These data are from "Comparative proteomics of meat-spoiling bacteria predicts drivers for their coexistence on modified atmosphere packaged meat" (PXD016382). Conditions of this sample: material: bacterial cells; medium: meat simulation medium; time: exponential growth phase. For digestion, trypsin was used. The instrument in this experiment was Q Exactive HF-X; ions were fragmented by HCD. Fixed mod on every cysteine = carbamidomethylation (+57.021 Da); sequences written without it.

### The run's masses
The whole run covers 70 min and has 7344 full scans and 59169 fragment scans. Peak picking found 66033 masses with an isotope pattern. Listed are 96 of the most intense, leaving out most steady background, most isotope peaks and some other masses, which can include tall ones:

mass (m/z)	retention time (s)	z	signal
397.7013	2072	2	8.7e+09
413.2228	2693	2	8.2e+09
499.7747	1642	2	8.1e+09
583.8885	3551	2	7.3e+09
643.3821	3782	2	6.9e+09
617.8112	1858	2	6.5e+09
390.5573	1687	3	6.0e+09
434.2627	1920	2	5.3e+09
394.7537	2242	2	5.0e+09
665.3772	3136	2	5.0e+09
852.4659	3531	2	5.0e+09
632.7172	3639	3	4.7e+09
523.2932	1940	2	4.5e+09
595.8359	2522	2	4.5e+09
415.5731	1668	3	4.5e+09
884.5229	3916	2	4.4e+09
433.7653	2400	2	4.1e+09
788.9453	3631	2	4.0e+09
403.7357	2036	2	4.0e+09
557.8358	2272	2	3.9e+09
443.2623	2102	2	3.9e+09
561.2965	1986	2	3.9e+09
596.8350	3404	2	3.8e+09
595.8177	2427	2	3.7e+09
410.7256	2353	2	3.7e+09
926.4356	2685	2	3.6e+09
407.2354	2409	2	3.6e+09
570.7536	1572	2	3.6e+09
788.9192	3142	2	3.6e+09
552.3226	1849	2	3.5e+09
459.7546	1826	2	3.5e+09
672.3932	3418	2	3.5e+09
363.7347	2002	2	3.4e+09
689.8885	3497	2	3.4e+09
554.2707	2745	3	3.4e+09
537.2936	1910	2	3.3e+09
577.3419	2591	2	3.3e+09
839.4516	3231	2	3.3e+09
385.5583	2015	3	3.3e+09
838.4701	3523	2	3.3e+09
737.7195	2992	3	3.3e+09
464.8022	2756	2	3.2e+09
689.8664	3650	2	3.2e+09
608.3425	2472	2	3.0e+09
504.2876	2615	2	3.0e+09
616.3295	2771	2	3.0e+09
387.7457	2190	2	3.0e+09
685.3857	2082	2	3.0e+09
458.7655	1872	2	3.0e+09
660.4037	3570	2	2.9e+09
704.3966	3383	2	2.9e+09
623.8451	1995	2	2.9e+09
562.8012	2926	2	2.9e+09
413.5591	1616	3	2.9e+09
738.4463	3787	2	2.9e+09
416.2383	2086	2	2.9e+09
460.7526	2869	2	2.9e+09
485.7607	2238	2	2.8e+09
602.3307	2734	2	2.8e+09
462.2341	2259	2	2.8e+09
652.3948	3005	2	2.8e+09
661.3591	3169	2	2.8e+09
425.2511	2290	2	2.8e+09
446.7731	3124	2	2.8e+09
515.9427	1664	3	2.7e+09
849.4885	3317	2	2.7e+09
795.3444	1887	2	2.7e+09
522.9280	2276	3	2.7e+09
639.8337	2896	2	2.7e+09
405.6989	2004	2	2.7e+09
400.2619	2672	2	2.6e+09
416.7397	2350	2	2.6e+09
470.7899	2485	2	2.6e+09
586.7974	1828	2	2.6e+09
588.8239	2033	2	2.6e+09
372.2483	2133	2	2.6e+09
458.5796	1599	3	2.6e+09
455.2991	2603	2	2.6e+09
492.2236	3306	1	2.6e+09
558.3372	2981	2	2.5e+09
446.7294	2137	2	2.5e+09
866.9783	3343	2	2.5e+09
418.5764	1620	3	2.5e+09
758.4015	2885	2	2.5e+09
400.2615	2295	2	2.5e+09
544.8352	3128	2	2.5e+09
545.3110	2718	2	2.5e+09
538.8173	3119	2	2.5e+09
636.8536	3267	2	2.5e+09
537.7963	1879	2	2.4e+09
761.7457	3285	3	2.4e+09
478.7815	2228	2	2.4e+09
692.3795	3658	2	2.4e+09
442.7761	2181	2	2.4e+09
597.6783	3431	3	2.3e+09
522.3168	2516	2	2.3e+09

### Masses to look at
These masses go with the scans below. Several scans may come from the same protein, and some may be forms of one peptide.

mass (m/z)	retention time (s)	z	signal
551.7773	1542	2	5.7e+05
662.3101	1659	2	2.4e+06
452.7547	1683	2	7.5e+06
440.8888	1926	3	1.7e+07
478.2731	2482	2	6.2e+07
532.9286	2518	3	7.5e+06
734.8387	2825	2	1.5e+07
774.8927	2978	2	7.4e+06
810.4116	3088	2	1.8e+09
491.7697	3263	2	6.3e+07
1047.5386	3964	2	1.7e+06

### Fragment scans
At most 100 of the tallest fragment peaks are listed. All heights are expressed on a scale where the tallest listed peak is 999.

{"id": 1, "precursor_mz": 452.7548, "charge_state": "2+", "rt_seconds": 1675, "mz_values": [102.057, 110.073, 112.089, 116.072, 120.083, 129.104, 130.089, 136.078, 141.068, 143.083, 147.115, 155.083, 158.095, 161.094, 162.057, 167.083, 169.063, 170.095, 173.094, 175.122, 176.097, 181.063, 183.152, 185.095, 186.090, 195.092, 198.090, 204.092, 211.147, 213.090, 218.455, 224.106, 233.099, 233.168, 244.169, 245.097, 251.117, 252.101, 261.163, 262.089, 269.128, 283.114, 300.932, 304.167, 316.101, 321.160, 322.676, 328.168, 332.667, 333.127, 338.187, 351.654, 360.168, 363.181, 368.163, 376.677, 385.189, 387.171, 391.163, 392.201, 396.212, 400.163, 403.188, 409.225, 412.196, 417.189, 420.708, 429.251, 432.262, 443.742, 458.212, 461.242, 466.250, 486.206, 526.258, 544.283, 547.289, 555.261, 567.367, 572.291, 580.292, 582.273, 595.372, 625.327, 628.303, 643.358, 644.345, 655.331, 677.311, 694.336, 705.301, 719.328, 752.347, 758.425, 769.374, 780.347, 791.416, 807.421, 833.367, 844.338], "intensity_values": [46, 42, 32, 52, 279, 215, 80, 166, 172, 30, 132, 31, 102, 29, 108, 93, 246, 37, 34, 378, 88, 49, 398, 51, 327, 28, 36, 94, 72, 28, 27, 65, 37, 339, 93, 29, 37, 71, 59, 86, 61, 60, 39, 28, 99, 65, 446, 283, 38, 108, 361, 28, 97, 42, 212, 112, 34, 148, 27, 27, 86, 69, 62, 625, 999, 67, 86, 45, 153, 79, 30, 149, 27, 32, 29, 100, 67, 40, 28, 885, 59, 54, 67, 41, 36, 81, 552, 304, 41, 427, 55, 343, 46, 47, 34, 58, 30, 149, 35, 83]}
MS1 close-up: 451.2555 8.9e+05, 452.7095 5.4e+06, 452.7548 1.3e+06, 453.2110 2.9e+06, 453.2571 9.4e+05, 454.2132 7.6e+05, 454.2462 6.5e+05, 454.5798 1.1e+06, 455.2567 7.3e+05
Best match: LFPDKER [confident, 99%]
From: Demethylmenaquinone methyltransferase (menG, A0A1D2JWW0)
Ions assigned: imm. E (102.06) | imm. R-NH3 (112.09) | imm. F (120.08) | y_1-NH3 (158.10) | y_1 (175.12) | a_2 (233.17) | b_2 (261.16) | y_2 (304.17) | y_5²⁺ (322.68) | y_6²⁺ (396.21) | y_3 (432.26) | y_4 (547.29) | y_5 (644.35) | y_6 (791.42)
Looks chimeric with: ANM(+15.99)YAYR, charge 2, m/z 452.71; its peaks: b_2 (186.09) | b_3 (333.13) | y_2 (338.19) | y_3 (409.23) | y_4 (572.29) | y_5 (719.33) | y_6 (833.37)

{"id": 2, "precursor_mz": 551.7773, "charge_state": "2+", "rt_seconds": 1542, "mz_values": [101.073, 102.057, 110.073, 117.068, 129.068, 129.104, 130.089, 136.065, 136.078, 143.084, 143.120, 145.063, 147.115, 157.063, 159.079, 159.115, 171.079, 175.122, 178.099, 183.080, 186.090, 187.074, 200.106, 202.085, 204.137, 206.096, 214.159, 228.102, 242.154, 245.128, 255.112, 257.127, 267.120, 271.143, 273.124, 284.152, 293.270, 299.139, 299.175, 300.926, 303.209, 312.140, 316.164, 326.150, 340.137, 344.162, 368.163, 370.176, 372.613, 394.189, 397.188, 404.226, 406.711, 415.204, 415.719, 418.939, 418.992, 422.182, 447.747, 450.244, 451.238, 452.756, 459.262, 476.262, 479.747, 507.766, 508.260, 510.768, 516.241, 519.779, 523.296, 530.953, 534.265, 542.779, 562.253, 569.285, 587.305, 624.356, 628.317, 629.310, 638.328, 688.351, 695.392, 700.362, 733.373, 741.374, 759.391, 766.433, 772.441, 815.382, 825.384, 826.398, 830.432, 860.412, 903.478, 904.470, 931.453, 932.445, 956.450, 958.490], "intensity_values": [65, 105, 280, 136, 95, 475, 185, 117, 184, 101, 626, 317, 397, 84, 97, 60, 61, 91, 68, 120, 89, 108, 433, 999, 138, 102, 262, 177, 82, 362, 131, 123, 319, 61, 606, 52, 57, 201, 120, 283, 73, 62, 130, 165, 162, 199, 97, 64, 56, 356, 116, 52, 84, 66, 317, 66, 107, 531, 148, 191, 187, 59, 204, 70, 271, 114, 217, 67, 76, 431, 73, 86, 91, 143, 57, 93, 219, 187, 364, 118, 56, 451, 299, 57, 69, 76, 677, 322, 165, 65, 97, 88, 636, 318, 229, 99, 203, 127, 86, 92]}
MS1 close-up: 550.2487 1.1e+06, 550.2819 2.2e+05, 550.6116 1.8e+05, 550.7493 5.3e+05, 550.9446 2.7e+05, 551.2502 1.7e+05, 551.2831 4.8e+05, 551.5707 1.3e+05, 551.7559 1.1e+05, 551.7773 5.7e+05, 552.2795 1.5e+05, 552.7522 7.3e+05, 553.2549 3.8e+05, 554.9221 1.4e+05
Best match: SGGAAATHM(+15.99)GVK [confident, 99%]
From: Demethylmenaquinone methyltransferase (menG, A0A1D2JWW0)
Ions assigned: imm. H (110.07) | a_2 (117.07) | y_1-H2O (129.10) | y_1-NH3 (130.09) | b_2 (145.06) | y_1 (147.12) | GGA internal (186.09) | GAA internal (200.11) | b_3 (202.09) | a_4 (245.13) | b_4-H2O (255.11) | GGAA internal (257.13) | GAAA internal (271.14) | b_4 (273.12) | y_3 (303.21) | a_5 (316.16) | b_5-H2O (326.15) | b_5 (344.16) | b_6-H2O (397.19) | y_8-H2O²⁺ (406.71) | b_6 (415.20) | y_8²⁺ (415.72) | y_10-CH4SO²⁺ (447.75) | y_4 (450.24) | y_9²⁺ (451.24) | y_11-CH4SO²⁺ (476.26) | y_10²⁺ (479.75) | y_11²⁺ (508.26) | parent-CH4SO²⁺ (519.78) | y_5 (587.31) | y_6-CH4SO (624.36) | y_6 (688.35) | y_7-CH4SO (695.39) | y_7 (759.39) | y_8-CH4SO (766.43) | y_8 (830.43) | y_10 (958.49)

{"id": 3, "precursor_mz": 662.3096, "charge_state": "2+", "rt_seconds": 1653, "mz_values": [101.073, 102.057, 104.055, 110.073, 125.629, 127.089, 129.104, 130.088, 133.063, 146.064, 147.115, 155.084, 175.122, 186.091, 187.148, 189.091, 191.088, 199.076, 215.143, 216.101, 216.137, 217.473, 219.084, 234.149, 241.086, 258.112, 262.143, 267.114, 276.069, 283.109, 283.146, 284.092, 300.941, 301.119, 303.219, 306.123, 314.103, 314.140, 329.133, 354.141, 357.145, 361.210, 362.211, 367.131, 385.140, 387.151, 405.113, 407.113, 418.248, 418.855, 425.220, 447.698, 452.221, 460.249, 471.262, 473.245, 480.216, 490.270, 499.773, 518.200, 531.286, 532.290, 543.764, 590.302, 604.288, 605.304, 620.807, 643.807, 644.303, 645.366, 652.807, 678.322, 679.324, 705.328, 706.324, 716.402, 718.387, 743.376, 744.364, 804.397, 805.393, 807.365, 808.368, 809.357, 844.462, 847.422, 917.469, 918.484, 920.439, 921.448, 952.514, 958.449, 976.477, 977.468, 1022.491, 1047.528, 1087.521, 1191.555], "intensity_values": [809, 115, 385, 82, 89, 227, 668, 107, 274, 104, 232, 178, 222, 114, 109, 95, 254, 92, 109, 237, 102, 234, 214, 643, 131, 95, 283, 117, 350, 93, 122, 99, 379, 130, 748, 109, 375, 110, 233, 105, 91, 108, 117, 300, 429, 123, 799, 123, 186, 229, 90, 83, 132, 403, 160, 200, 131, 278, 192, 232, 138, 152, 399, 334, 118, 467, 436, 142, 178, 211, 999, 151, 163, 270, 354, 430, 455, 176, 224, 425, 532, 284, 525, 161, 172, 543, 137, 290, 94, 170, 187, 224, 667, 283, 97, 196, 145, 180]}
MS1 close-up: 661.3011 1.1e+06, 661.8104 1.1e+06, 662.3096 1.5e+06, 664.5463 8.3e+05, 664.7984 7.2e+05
Best match: MSQEELDQQSK selected as M+1 [confident, 99%]
From: Demethylmenaquinone methyltransferase (menG, A0A1D2JWW0)
Ions assigned: imm. Q (101.07) | imm. E (102.06) | imm. M (104.06) | y_1-H2O (129.10) | y_1-NH3 (130.09) | y_1 (147.12) | a_2 (191.09) | y_2-H2O (216.14) | b_2 (219.08) | y_2 (234.15) | b_3-H2O (329.13) | y_3 (362.21) | y_4-NH3 (473.25) | y_4 (490.27) | y_9-H2O²⁺ (543.76) | y_5 (605.30) | parent-H2O²⁺ (652.81) | y_6 (718.39) | y_7 (847.42) | y_8-H2O (958.45) | y_8 (976.48) | y_9-NH3 (1087.52) | y_10 (1191.56)

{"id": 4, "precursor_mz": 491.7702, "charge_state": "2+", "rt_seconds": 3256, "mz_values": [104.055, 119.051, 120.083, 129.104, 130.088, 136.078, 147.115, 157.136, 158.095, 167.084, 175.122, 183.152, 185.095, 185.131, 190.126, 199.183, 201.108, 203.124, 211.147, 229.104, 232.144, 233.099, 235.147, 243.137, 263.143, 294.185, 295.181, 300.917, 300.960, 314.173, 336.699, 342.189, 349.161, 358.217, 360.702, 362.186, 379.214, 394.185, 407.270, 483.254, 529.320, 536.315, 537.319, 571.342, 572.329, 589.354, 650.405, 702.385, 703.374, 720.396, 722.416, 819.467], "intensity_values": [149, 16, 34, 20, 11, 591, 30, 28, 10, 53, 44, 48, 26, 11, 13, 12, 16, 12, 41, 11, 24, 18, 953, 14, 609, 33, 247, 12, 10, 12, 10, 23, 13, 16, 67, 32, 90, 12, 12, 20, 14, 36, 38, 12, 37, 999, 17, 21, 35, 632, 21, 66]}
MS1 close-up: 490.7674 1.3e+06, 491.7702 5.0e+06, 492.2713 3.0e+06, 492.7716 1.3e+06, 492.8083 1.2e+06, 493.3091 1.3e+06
Best match: YVMPLFGR [confident, 99%]
From: Demethylmenaquinone methyltransferase (menG, A0A1D2JWW0)
Ions assigned: imm. M (104.06) | imm. F (120.08) | imm. Y (136.08) | y_1-NH3 (158.10) | y_1 (175.12) | PL-CO internal (183.15) | MP-CO internal (201.11) | PL internal (211.15) | MP internal (229.10) | y_2 (232.14) | a_2 (235.15) | b_2 (263.14) | y_5²⁺ (295.18) | MPL internal (342.19) | PLF internal (358.22) | y_6²⁺ (360.70) | y_3-NH3 (362.19) | y_3 (379.21) | b_3 (394.19) | parent-NH3²⁺ (483.25) | y_5-NH3 (572.33) | y_5 (589.35) | y_6-NH3 (703.37) | y_6 (720.40) | y_7 (819.47)

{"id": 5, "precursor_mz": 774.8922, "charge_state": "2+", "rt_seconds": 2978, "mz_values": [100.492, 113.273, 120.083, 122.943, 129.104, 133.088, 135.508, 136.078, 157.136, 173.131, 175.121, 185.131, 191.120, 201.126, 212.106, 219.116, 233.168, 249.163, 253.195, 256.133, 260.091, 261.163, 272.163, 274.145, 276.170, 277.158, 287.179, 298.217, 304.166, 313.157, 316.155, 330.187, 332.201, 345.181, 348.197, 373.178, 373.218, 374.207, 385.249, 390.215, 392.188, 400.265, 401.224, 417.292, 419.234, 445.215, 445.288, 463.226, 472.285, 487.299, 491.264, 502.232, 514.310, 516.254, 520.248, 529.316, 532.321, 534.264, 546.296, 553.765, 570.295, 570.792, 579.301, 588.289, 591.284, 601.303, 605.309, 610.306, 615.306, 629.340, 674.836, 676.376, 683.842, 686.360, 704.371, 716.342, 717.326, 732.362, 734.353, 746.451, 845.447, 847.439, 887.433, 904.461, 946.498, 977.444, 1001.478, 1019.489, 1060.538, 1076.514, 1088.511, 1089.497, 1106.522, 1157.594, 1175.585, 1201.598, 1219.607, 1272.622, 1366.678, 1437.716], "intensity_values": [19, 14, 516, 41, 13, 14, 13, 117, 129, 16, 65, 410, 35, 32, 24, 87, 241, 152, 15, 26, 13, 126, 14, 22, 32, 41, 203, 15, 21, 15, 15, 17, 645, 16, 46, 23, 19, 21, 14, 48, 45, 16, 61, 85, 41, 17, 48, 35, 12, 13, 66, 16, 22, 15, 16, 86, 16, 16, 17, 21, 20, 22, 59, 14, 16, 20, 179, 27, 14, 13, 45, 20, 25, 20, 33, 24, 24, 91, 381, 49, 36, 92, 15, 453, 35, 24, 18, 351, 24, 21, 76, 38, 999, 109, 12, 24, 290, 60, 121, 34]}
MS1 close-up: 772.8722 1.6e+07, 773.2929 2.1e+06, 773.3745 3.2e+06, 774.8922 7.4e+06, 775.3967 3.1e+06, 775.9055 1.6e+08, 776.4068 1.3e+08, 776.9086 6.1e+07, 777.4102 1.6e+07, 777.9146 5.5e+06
Best match: YIDPNTLGELEER [fairly confident, 90%]
From: Small ribosomal subunit protein uS5 (rpsE, A0A1D2L5F4)
Ions assigned: imm. Y (136.08) | y_1 (175.12) | a_2 (249.16) | b_2 (277.16) | y_2 (304.17) | b_3 (392.19) | y_4 (546.30) | y_10-H2O²⁺ (570.30) | y_10-NH3²⁺ (570.79) | y_10²⁺ (579.30) | y_6 (732.36) | y_7 (845.45) | y_8 (946.50) | y_9 (1060.54) | y_10 (1157.59) | y_11 (1272.62)

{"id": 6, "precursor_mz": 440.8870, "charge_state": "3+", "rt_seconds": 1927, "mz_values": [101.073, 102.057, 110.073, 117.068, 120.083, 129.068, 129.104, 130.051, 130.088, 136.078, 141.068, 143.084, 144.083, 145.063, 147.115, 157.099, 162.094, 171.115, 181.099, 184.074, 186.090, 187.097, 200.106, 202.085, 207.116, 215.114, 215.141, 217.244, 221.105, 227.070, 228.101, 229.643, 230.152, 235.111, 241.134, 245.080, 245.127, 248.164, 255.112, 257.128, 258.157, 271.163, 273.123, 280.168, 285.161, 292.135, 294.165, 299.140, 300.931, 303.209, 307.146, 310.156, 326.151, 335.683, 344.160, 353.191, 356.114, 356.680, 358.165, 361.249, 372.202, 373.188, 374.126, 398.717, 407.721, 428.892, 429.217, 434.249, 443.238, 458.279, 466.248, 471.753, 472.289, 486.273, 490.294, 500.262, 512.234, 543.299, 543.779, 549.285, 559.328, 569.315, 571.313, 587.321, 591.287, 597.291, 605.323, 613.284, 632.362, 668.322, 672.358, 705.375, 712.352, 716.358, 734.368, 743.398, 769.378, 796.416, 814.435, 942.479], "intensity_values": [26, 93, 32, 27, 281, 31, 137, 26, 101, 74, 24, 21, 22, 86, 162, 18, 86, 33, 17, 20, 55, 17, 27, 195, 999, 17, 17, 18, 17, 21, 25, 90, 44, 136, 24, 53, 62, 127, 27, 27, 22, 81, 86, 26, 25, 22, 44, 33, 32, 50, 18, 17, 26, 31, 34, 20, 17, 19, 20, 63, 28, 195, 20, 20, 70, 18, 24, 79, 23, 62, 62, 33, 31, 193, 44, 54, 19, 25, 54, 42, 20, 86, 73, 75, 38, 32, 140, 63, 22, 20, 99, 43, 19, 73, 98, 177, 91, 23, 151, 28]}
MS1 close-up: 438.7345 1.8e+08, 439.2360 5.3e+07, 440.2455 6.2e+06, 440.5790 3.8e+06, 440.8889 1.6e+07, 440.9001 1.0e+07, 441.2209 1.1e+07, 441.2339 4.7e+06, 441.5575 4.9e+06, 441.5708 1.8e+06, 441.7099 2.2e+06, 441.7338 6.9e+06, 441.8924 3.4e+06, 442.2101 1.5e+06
Best match: SFSGGAAATHMGVK [fairly confident, 90%]
From: Demethylmenaquinone methyltransferase (menG, A0A1D2JWW0)
Ions assigned: GA-CO internal (101.07) | imm. H (110.07) | SG-CO internal (117.07) | imm. F (120.08) | GA internal (129.07) | y_1-H2O (129.10) | y_1-NH3 (130.09) | AA internal (143.08) | SG internal (145.06) | y_1 (147.12) | GV internal (157.10) | SGG-H2O internal (184.07) | GGA internal (186.09) | GAA internal (200.11) | SGG internal (202.09) | a_2 (207.12) | b_2 (235.11) | GGAA internal (257.13) | SGGA internal (273.12) | FSG internal (292.14) | y_3 (303.21) | ATH internal (310.16) | y_7²⁺ (372.20) | y_8-H2O²⁺ (398.72) | y_8²⁺ (407.72) | y_4 (434.25) | y_9²⁺ (443.24) | y_10²⁺ (471.75) | y_11²⁺ (500.26) | y_12²⁺ (543.78) | y_5 (571.31) | y_6 (672.36) | y_7 (743.40) | y_8 (814.44)
Looks chimeric with: TRDLTEDELTK, charge 3, m/z 440.90; its peaks: y_2 (248.16) | y_3 (361.25) | b_3 (373.19) | b_4 (486.27) | y_4 (490.29) | b_5 (587.32) | y_5 (605.32) | y_6 (734.37)

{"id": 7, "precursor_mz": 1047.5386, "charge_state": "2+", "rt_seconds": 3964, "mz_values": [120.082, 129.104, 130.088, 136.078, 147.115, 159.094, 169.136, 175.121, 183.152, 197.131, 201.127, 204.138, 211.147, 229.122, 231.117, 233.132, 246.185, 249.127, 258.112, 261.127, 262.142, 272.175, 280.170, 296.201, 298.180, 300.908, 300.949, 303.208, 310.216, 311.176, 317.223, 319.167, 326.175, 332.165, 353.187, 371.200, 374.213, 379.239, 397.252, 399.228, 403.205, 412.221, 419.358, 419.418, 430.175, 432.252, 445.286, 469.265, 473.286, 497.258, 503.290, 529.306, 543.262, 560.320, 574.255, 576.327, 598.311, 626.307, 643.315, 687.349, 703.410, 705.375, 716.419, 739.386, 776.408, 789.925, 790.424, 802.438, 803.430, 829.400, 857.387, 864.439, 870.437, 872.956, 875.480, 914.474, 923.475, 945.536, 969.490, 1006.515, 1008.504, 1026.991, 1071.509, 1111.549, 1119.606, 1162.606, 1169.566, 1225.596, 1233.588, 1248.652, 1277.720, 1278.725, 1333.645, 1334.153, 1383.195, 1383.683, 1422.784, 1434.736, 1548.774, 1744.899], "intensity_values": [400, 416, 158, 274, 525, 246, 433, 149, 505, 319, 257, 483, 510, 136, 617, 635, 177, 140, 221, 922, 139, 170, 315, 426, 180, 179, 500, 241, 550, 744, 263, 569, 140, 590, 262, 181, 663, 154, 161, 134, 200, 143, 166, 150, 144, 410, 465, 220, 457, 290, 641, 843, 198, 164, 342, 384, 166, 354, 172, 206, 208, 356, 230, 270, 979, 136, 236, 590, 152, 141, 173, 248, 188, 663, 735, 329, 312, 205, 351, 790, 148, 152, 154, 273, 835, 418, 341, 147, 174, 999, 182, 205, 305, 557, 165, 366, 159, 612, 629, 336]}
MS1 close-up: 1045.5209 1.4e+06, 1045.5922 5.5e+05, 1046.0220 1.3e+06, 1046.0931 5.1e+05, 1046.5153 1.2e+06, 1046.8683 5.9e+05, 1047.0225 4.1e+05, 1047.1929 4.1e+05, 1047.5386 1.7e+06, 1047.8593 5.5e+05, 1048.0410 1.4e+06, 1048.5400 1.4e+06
Best match: FTTPVNWELMVAEMQAVK [confident, 99%]
From: Putative sugar kinase (BTBSAS_140009, A0A1D2KUP2)
Ions assigned: imm. F (120.08) | y_1-H2O (129.10) | y_1-NH3 (130.09) | y_1 (147.12) | imm. W (159.09) | b_2-H2O (231.12) | y_2 (246.19) | b_2 (249.13) | TPV-H2O internal (280.17) | TPV internal (298.18) | PVN internal (311.18) | y_3 (317.22) | b_3-H2O (332.17) | TTPV internal (399.23) | y_4 (445.29) | PVNW internal (497.26) | NWEL internal (543.26) | y_5 (576.33) | PVNWE internal (626.31) | b_6-NH3 (643.32) | y_6 (705.38) | PVNWEL internal (739.39) | y_7 (776.41) | b_7-NH3 (829.40) | y_15-NH3²⁺ (864.44) | y_15²⁺ (872.96) | y_8 (875.48) | y_16-H2O²⁺ (914.47) | y_16²⁺ (923.48) | y_9 (1006.52) | y_10 (1119.61) | y_11 (1248.65) | y_12 (1434.74) | y_13 (1548.77) | y_15 (1744.90)
Looks chimeric with: YPIVSIEDGLDENDWDGFKELTVALGDK, charge 3, m/z 1046.86; its peaks: b_2 (261.13) | y_2 (262.14) | y_3 (319.17) | b_3 (374.21) | y_4 (432.25) | b_4 (473.29) | y_5 (503.29) | b_5 (560.32) | y_7 (703.41) | y_9 (945.54)

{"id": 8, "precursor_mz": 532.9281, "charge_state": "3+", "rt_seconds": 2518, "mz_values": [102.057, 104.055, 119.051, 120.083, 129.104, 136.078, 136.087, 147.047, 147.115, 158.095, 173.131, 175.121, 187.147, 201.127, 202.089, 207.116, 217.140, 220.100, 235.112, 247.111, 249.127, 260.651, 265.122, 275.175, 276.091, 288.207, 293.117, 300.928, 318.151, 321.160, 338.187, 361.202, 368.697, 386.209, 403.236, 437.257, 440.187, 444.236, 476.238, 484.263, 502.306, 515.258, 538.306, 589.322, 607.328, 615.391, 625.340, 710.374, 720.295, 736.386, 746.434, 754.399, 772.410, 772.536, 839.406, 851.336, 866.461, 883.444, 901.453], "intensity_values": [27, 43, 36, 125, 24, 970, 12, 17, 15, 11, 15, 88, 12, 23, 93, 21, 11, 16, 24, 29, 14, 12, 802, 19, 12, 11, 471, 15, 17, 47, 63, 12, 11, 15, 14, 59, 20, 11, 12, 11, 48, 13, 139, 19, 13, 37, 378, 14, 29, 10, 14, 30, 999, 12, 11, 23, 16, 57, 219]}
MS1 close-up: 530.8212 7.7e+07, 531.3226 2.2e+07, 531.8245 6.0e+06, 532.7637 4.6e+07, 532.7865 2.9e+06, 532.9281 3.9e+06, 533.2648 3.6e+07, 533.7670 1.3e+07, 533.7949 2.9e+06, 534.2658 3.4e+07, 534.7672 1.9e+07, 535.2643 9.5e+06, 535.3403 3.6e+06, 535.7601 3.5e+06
Best match: KETMDDMMIVQGAK [fairly confident, 90%]
From: Demethylmenaquinone methyltransferase (menG, A0A1D2JWW0)
Ions assigned: imm. E (102.06) | imm. M (104.06) | y_1-H2O (129.10) | y_1 (147.12) | y_2-NH3 (201.13) | y_3 (275.18) | y_4-NH3 (386.21) | y_4 (403.24) | y_5 (502.31) | y_6 (615.39) | b_6 (720.30) | y_7 (746.43) | b_7 (851.34)
Looks chimeric with: YEFSTVYR, charge 2, m/z 532.76; its peaks: y_1 (175.12) | b_2 (293.12) | y_2 (338.19) | y_3 (437.26) | b_3 (440.19) | y_4 (538.31) | y_5 (625.34) | y_6 (772.41) | y_7 (901.45)

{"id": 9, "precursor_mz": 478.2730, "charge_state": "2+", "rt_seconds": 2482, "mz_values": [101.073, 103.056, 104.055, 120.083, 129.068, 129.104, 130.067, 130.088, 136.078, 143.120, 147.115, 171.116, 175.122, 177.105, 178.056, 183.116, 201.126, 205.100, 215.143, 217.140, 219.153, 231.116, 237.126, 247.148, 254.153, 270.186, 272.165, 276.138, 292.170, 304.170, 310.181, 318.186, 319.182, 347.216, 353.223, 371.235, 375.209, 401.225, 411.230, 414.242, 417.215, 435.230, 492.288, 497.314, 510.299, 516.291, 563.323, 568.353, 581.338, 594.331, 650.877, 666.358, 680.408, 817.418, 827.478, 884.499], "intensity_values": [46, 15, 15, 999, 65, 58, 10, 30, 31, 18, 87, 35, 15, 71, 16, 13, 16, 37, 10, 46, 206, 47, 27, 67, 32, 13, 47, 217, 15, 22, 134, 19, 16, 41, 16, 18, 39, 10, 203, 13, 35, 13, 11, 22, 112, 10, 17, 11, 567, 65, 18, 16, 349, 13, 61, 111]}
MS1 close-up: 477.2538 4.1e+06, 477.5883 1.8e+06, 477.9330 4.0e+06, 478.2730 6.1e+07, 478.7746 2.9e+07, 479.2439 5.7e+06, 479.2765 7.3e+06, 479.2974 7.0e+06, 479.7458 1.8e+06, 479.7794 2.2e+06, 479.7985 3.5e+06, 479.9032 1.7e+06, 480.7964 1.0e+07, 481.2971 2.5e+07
Best match: AGFVAVTYK [confident, 99%]
From: Demethylmenaquinone methyltransferase (menG, A0A1D2JWW0)
Ions assigned: a_2 (101.07) | imm. F (120.08) | b_2 (129.07) | y_1-H2O (129.10) | y_1-NH3 (130.09) | imm. Y (136.08) | VA-CO internal (143.12) | y_1 (147.12) | VA internal (171.12) | GF-CO internal (177.11) | VT-H2O internal (183.12) | VT internal (201.13) | GF internal (205.10) | FV-CO internal (219.15) | FV internal (247.15) | AVT-H2O internal (254.15) | VAV internal (270.19) | AVT internal (272.17) | b_3 (276.14) | y_2-H2O (292.17) | GFV internal (304.17) | y_2 (310.18) | FVA internal (318.19) | a_4 (347.22) | VAVT internal (371.24) | b_4 (375.21) | y_3 (411.23) | y_7²⁺ (414.24) | AVTY internal (435.23) | y_4-H2O (492.29) | y_4 (510.30) | y_5-H2O (563.32) | y_5 (581.34) | y_6 (680.41) | y_7 (827.48) | y_8 (884.50)

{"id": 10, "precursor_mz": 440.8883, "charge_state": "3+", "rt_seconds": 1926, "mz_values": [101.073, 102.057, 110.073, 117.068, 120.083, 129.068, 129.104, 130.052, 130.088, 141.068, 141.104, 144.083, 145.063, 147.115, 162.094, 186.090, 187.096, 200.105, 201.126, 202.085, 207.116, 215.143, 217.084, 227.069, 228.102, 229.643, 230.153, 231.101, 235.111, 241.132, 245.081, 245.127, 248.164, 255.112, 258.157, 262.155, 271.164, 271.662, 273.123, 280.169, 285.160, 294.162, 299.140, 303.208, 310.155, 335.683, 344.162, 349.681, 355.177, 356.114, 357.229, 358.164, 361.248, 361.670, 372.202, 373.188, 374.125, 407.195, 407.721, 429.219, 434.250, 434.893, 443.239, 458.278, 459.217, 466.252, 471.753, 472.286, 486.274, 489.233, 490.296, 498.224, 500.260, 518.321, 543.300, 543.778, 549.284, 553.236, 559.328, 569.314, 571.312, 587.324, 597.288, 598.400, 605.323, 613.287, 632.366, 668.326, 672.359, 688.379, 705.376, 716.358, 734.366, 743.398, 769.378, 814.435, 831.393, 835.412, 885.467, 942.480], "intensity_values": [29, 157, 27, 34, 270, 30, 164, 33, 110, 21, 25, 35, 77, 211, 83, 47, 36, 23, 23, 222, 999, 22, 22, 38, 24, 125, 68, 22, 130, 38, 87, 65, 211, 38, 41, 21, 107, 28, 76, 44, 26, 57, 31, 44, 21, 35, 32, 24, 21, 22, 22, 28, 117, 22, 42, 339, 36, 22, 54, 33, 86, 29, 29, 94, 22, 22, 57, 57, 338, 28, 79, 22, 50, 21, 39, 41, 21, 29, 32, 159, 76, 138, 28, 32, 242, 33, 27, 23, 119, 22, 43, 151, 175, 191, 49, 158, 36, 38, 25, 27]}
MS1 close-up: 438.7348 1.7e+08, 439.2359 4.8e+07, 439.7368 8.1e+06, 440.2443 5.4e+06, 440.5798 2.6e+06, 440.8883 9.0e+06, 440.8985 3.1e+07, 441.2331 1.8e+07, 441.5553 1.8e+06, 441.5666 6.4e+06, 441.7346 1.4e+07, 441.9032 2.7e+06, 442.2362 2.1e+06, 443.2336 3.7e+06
Same precursor as scan 6 and at about the same time. Shared peaks include scan 6's y_7, y_7²⁺, y_8, y_8²⁺, y_9²⁺, y_10²⁺, y_11²⁺ and y_12²⁺.
Best match: SFSGGAAATHMGVK [confident, 99%]
From: Demethylmenaquinone methyltransferase (menG, A0A1D2JWW0)
Ions assigned: imm. H (110.07) | imm. F (120.08) | y_1-H2O (129.10) | y_1-NH3 (130.09) | y_1 (147.12) | GGA internal (186.09) | GAA internal (200.11) | SGG internal (202.09) | a_2 (207.12) | b_2 (235.11) | SGGA internal (273.12) | y_3 (303.21) | ATH internal (310.16) | y_7²⁺ (372.20) | y_8²⁺ (407.72) | y_4 (434.25) | parent-H2O³⁺ (434.89) | y_9²⁺ (443.24) | y_10²⁺ (471.75) | y_11²⁺ (500.26) | y_12²⁺ (543.78) | y_5 (571.31) | y_6 (672.36) | y_7 (743.40) | y_8 (814.44) | y_9 (885.47)
Looks chimeric with: TRDLTEDELTK, charge 3, m/z 440.90; its peaks: y_2 (248.16) | b_2 (258.16) | y_3 (361.25) | b_3 (373.19) | b_4 (486.27) | y_4 (490.30) | b_5 (587.32) | y_5 (605.32) | y_6 (734.37) | b_7 (831.39) | y_7 (835.41)

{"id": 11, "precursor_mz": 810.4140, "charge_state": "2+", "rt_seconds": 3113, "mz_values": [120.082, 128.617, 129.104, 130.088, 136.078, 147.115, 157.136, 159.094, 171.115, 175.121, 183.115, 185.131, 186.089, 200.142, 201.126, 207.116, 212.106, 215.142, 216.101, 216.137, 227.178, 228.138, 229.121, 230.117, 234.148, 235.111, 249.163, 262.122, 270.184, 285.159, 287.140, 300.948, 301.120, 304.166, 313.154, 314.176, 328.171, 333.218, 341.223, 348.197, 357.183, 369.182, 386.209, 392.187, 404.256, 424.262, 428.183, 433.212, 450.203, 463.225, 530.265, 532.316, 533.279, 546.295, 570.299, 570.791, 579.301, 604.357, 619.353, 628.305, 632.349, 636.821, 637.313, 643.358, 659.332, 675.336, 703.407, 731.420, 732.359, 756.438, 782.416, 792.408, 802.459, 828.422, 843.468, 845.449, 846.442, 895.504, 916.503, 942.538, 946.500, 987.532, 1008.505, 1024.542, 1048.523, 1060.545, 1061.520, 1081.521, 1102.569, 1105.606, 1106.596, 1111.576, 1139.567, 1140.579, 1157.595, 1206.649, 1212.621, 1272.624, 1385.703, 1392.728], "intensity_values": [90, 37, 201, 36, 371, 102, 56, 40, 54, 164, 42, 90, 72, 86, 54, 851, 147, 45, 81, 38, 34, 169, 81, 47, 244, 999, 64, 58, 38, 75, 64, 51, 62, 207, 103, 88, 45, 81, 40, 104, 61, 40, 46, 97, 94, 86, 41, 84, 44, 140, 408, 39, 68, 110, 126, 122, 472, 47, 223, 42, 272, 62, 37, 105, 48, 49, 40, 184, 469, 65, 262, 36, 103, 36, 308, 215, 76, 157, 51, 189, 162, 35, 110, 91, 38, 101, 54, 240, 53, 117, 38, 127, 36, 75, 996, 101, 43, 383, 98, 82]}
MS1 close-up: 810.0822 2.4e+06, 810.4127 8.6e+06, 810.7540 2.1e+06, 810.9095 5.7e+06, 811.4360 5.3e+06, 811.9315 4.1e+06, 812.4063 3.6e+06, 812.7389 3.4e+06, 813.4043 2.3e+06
Relative to scan 5, this peptide measures about 71.04 Da heavier. The peaks in common include that scan's y_4, y_6, y_7, y_8, y_9, y_10, y_10²⁺ and y_11. Shifted by that mass: scan 5's b_2 to 348.20 (b_3 here), b_3 to 463.23 (b_4 here).
Best match: AYIDPNTLGELEER [confident, 99%]
From: Small ribosomal subunit protein uS5 (rpsE, A0A1D2L5F4)
Ions assigned: imm. Y (136.08) | LG internal (171.12) | y_1 (175.12) | ID-CO internal (201.13) | a_2 (207.12) | PN internal (212.11) | TL internal (215.14) | NT internal (216.10) | ID internal (229.12) | b_2 (235.11) | y_2-NH3 (287.14) | y_2 (304.17) | PNT internal (313.15) | b_3 (348.20) | NTLG internal (386.21) | YID internal (392.19) | DPNT internal (428.18) | y_3 (433.21) | b_4 (463.23) | y_4 (546.30) | y_10-H2O²⁺ (570.30) | y_10-NH3²⁺ (570.79) | y_10²⁺ (579.30) | y_11-NH3²⁺ (628.31) | y_11²⁺ (636.82) | y_5 (675.34) | y_6 (732.36) | y_7-NH3 (828.42) | y_7 (845.45) | y_8 (946.50) | y_9 (1060.55) | y_10-NH3 (1140.58) | y_10 (1157.60) | y_11 (1272.62) | y_12 (1385.70)
Looks chimeric with: KFDAAVVANADNTSELYSQAVSK, charge 3, m/z 810.08; its peaks: y_1 (147.12) | y_2 (234.15) | y_3 (333.22) | y_4 (404.26) | y_5 (532.32) | b_5 (533.28) | y_6 (619.35) | b_6 (632.35) | b_7 (731.42) | y_7 (782.42) | b_8 (802.46) | y_8 (895.50) | b_9 (916.50) | y_9 (1024.54) | b_11 (1102.57) | y_10 (1111.58) | y_11 (1212.62)

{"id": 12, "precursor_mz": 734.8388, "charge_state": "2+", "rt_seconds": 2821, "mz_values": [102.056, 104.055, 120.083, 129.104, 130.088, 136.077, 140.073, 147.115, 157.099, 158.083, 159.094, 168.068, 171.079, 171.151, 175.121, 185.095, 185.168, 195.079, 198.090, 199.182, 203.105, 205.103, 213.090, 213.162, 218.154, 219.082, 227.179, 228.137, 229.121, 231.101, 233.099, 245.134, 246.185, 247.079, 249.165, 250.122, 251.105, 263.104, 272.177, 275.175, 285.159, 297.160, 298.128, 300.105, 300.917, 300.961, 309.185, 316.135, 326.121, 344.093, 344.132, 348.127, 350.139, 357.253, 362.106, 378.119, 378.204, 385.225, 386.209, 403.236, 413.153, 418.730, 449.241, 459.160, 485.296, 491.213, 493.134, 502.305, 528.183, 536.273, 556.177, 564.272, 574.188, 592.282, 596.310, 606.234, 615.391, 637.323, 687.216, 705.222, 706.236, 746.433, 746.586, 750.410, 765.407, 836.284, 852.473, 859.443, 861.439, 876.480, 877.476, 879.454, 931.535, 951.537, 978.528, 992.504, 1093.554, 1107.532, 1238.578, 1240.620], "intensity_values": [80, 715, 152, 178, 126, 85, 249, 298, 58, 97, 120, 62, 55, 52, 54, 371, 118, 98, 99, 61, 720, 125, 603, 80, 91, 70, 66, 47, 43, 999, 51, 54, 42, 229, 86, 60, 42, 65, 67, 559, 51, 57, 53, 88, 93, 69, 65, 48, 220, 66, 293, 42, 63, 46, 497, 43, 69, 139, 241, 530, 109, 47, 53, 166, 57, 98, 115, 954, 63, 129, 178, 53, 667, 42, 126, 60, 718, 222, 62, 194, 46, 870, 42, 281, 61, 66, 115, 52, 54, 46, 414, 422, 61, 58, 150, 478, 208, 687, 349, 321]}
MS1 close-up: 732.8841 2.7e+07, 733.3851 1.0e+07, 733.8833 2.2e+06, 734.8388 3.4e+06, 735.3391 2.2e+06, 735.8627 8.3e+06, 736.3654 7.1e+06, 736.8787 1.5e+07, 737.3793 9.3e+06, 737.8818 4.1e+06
Against scan 8, this peptide measures about 128.10 Da lighter. The peaks in common include that scan's y_1, y_3, y_4, y_5, y_6 and y_7.
Best match: ETMDDMMIVQGAK [confident, 99%]
From: Demethylmenaquinone methyltransferase (menG, A0A1D2JWW0)
Ions assigned: a_1 (102.06) | imm. M (104.06) | y_1-H2O (129.10) | y_1-NH3 (130.09) | y_1 (147.12) | IV-CO internal (185.17) | a_2 (203.11) | TM-CO internal (205.10) | b_2-H2O (213.09) | IV internal (213.16) | y_2 (218.15) | MD-CO internal (219.08) | VQ internal (228.14) | b_2 (231.10) | TM internal (233.10) | MI internal (245.13) | MD internal (247.08) | y_3 (275.18) | VQG internal (285.16) | b_3-H2O (344.13) | TMD internal (348.13) | MDD internal (362.11) | DMM internal (378.12) | y_4-H2O (385.23) | y_4-NH3 (386.21) | y_4 (403.24) | b_4-H2O (459.16) | y_5 (502.31) | b_5-H2O (574.19) | y_6 (615.39) | y_7 (746.43) | y_8 (877.48) | y_9 (992.50) | y_10 (1107.53) | y_11 (1238.58)

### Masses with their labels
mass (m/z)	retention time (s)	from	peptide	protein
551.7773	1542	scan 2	SGGAAATHM(+15.99)GVK	menG
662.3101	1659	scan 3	MSQEELDQQSK selected as M+1	menG
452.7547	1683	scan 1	LFPDKER	menG
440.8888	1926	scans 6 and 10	SFSGGAAATHMGVK	menG
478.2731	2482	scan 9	AGFVAVTYK	menG
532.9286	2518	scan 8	KETMDDMMIVQGAK	menG
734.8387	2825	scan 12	ETMDDMMIVQGAK	menG
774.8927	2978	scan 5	YIDPNTLGELEER	rpsE
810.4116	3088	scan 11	AYIDPNTLGELEER	rpsE
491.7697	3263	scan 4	YVMPLFGR	menG
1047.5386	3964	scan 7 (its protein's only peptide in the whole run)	FTTPVNWELMVAEMQAVK	Putative sugar kinase (A0A1D2KUP2) (rests on one peptide)

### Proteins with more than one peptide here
- Scans 1, 2, 3, 4, 6, 8, 9, 10 and 12: 8 peptides of Demethylmenaquinone methyltransferase (menG, A0A1D2JWW0). These scans cover residues 1-11, 43-56, 178-185, 203-209 and 217-239 of its 241 residues.
- Scans 5 and 11: 2 peptides of Small ribosomal subunit protein uS5 (rpsE, A0A1D2L5F4). These scans cover residues 2-15 of its 167 residues.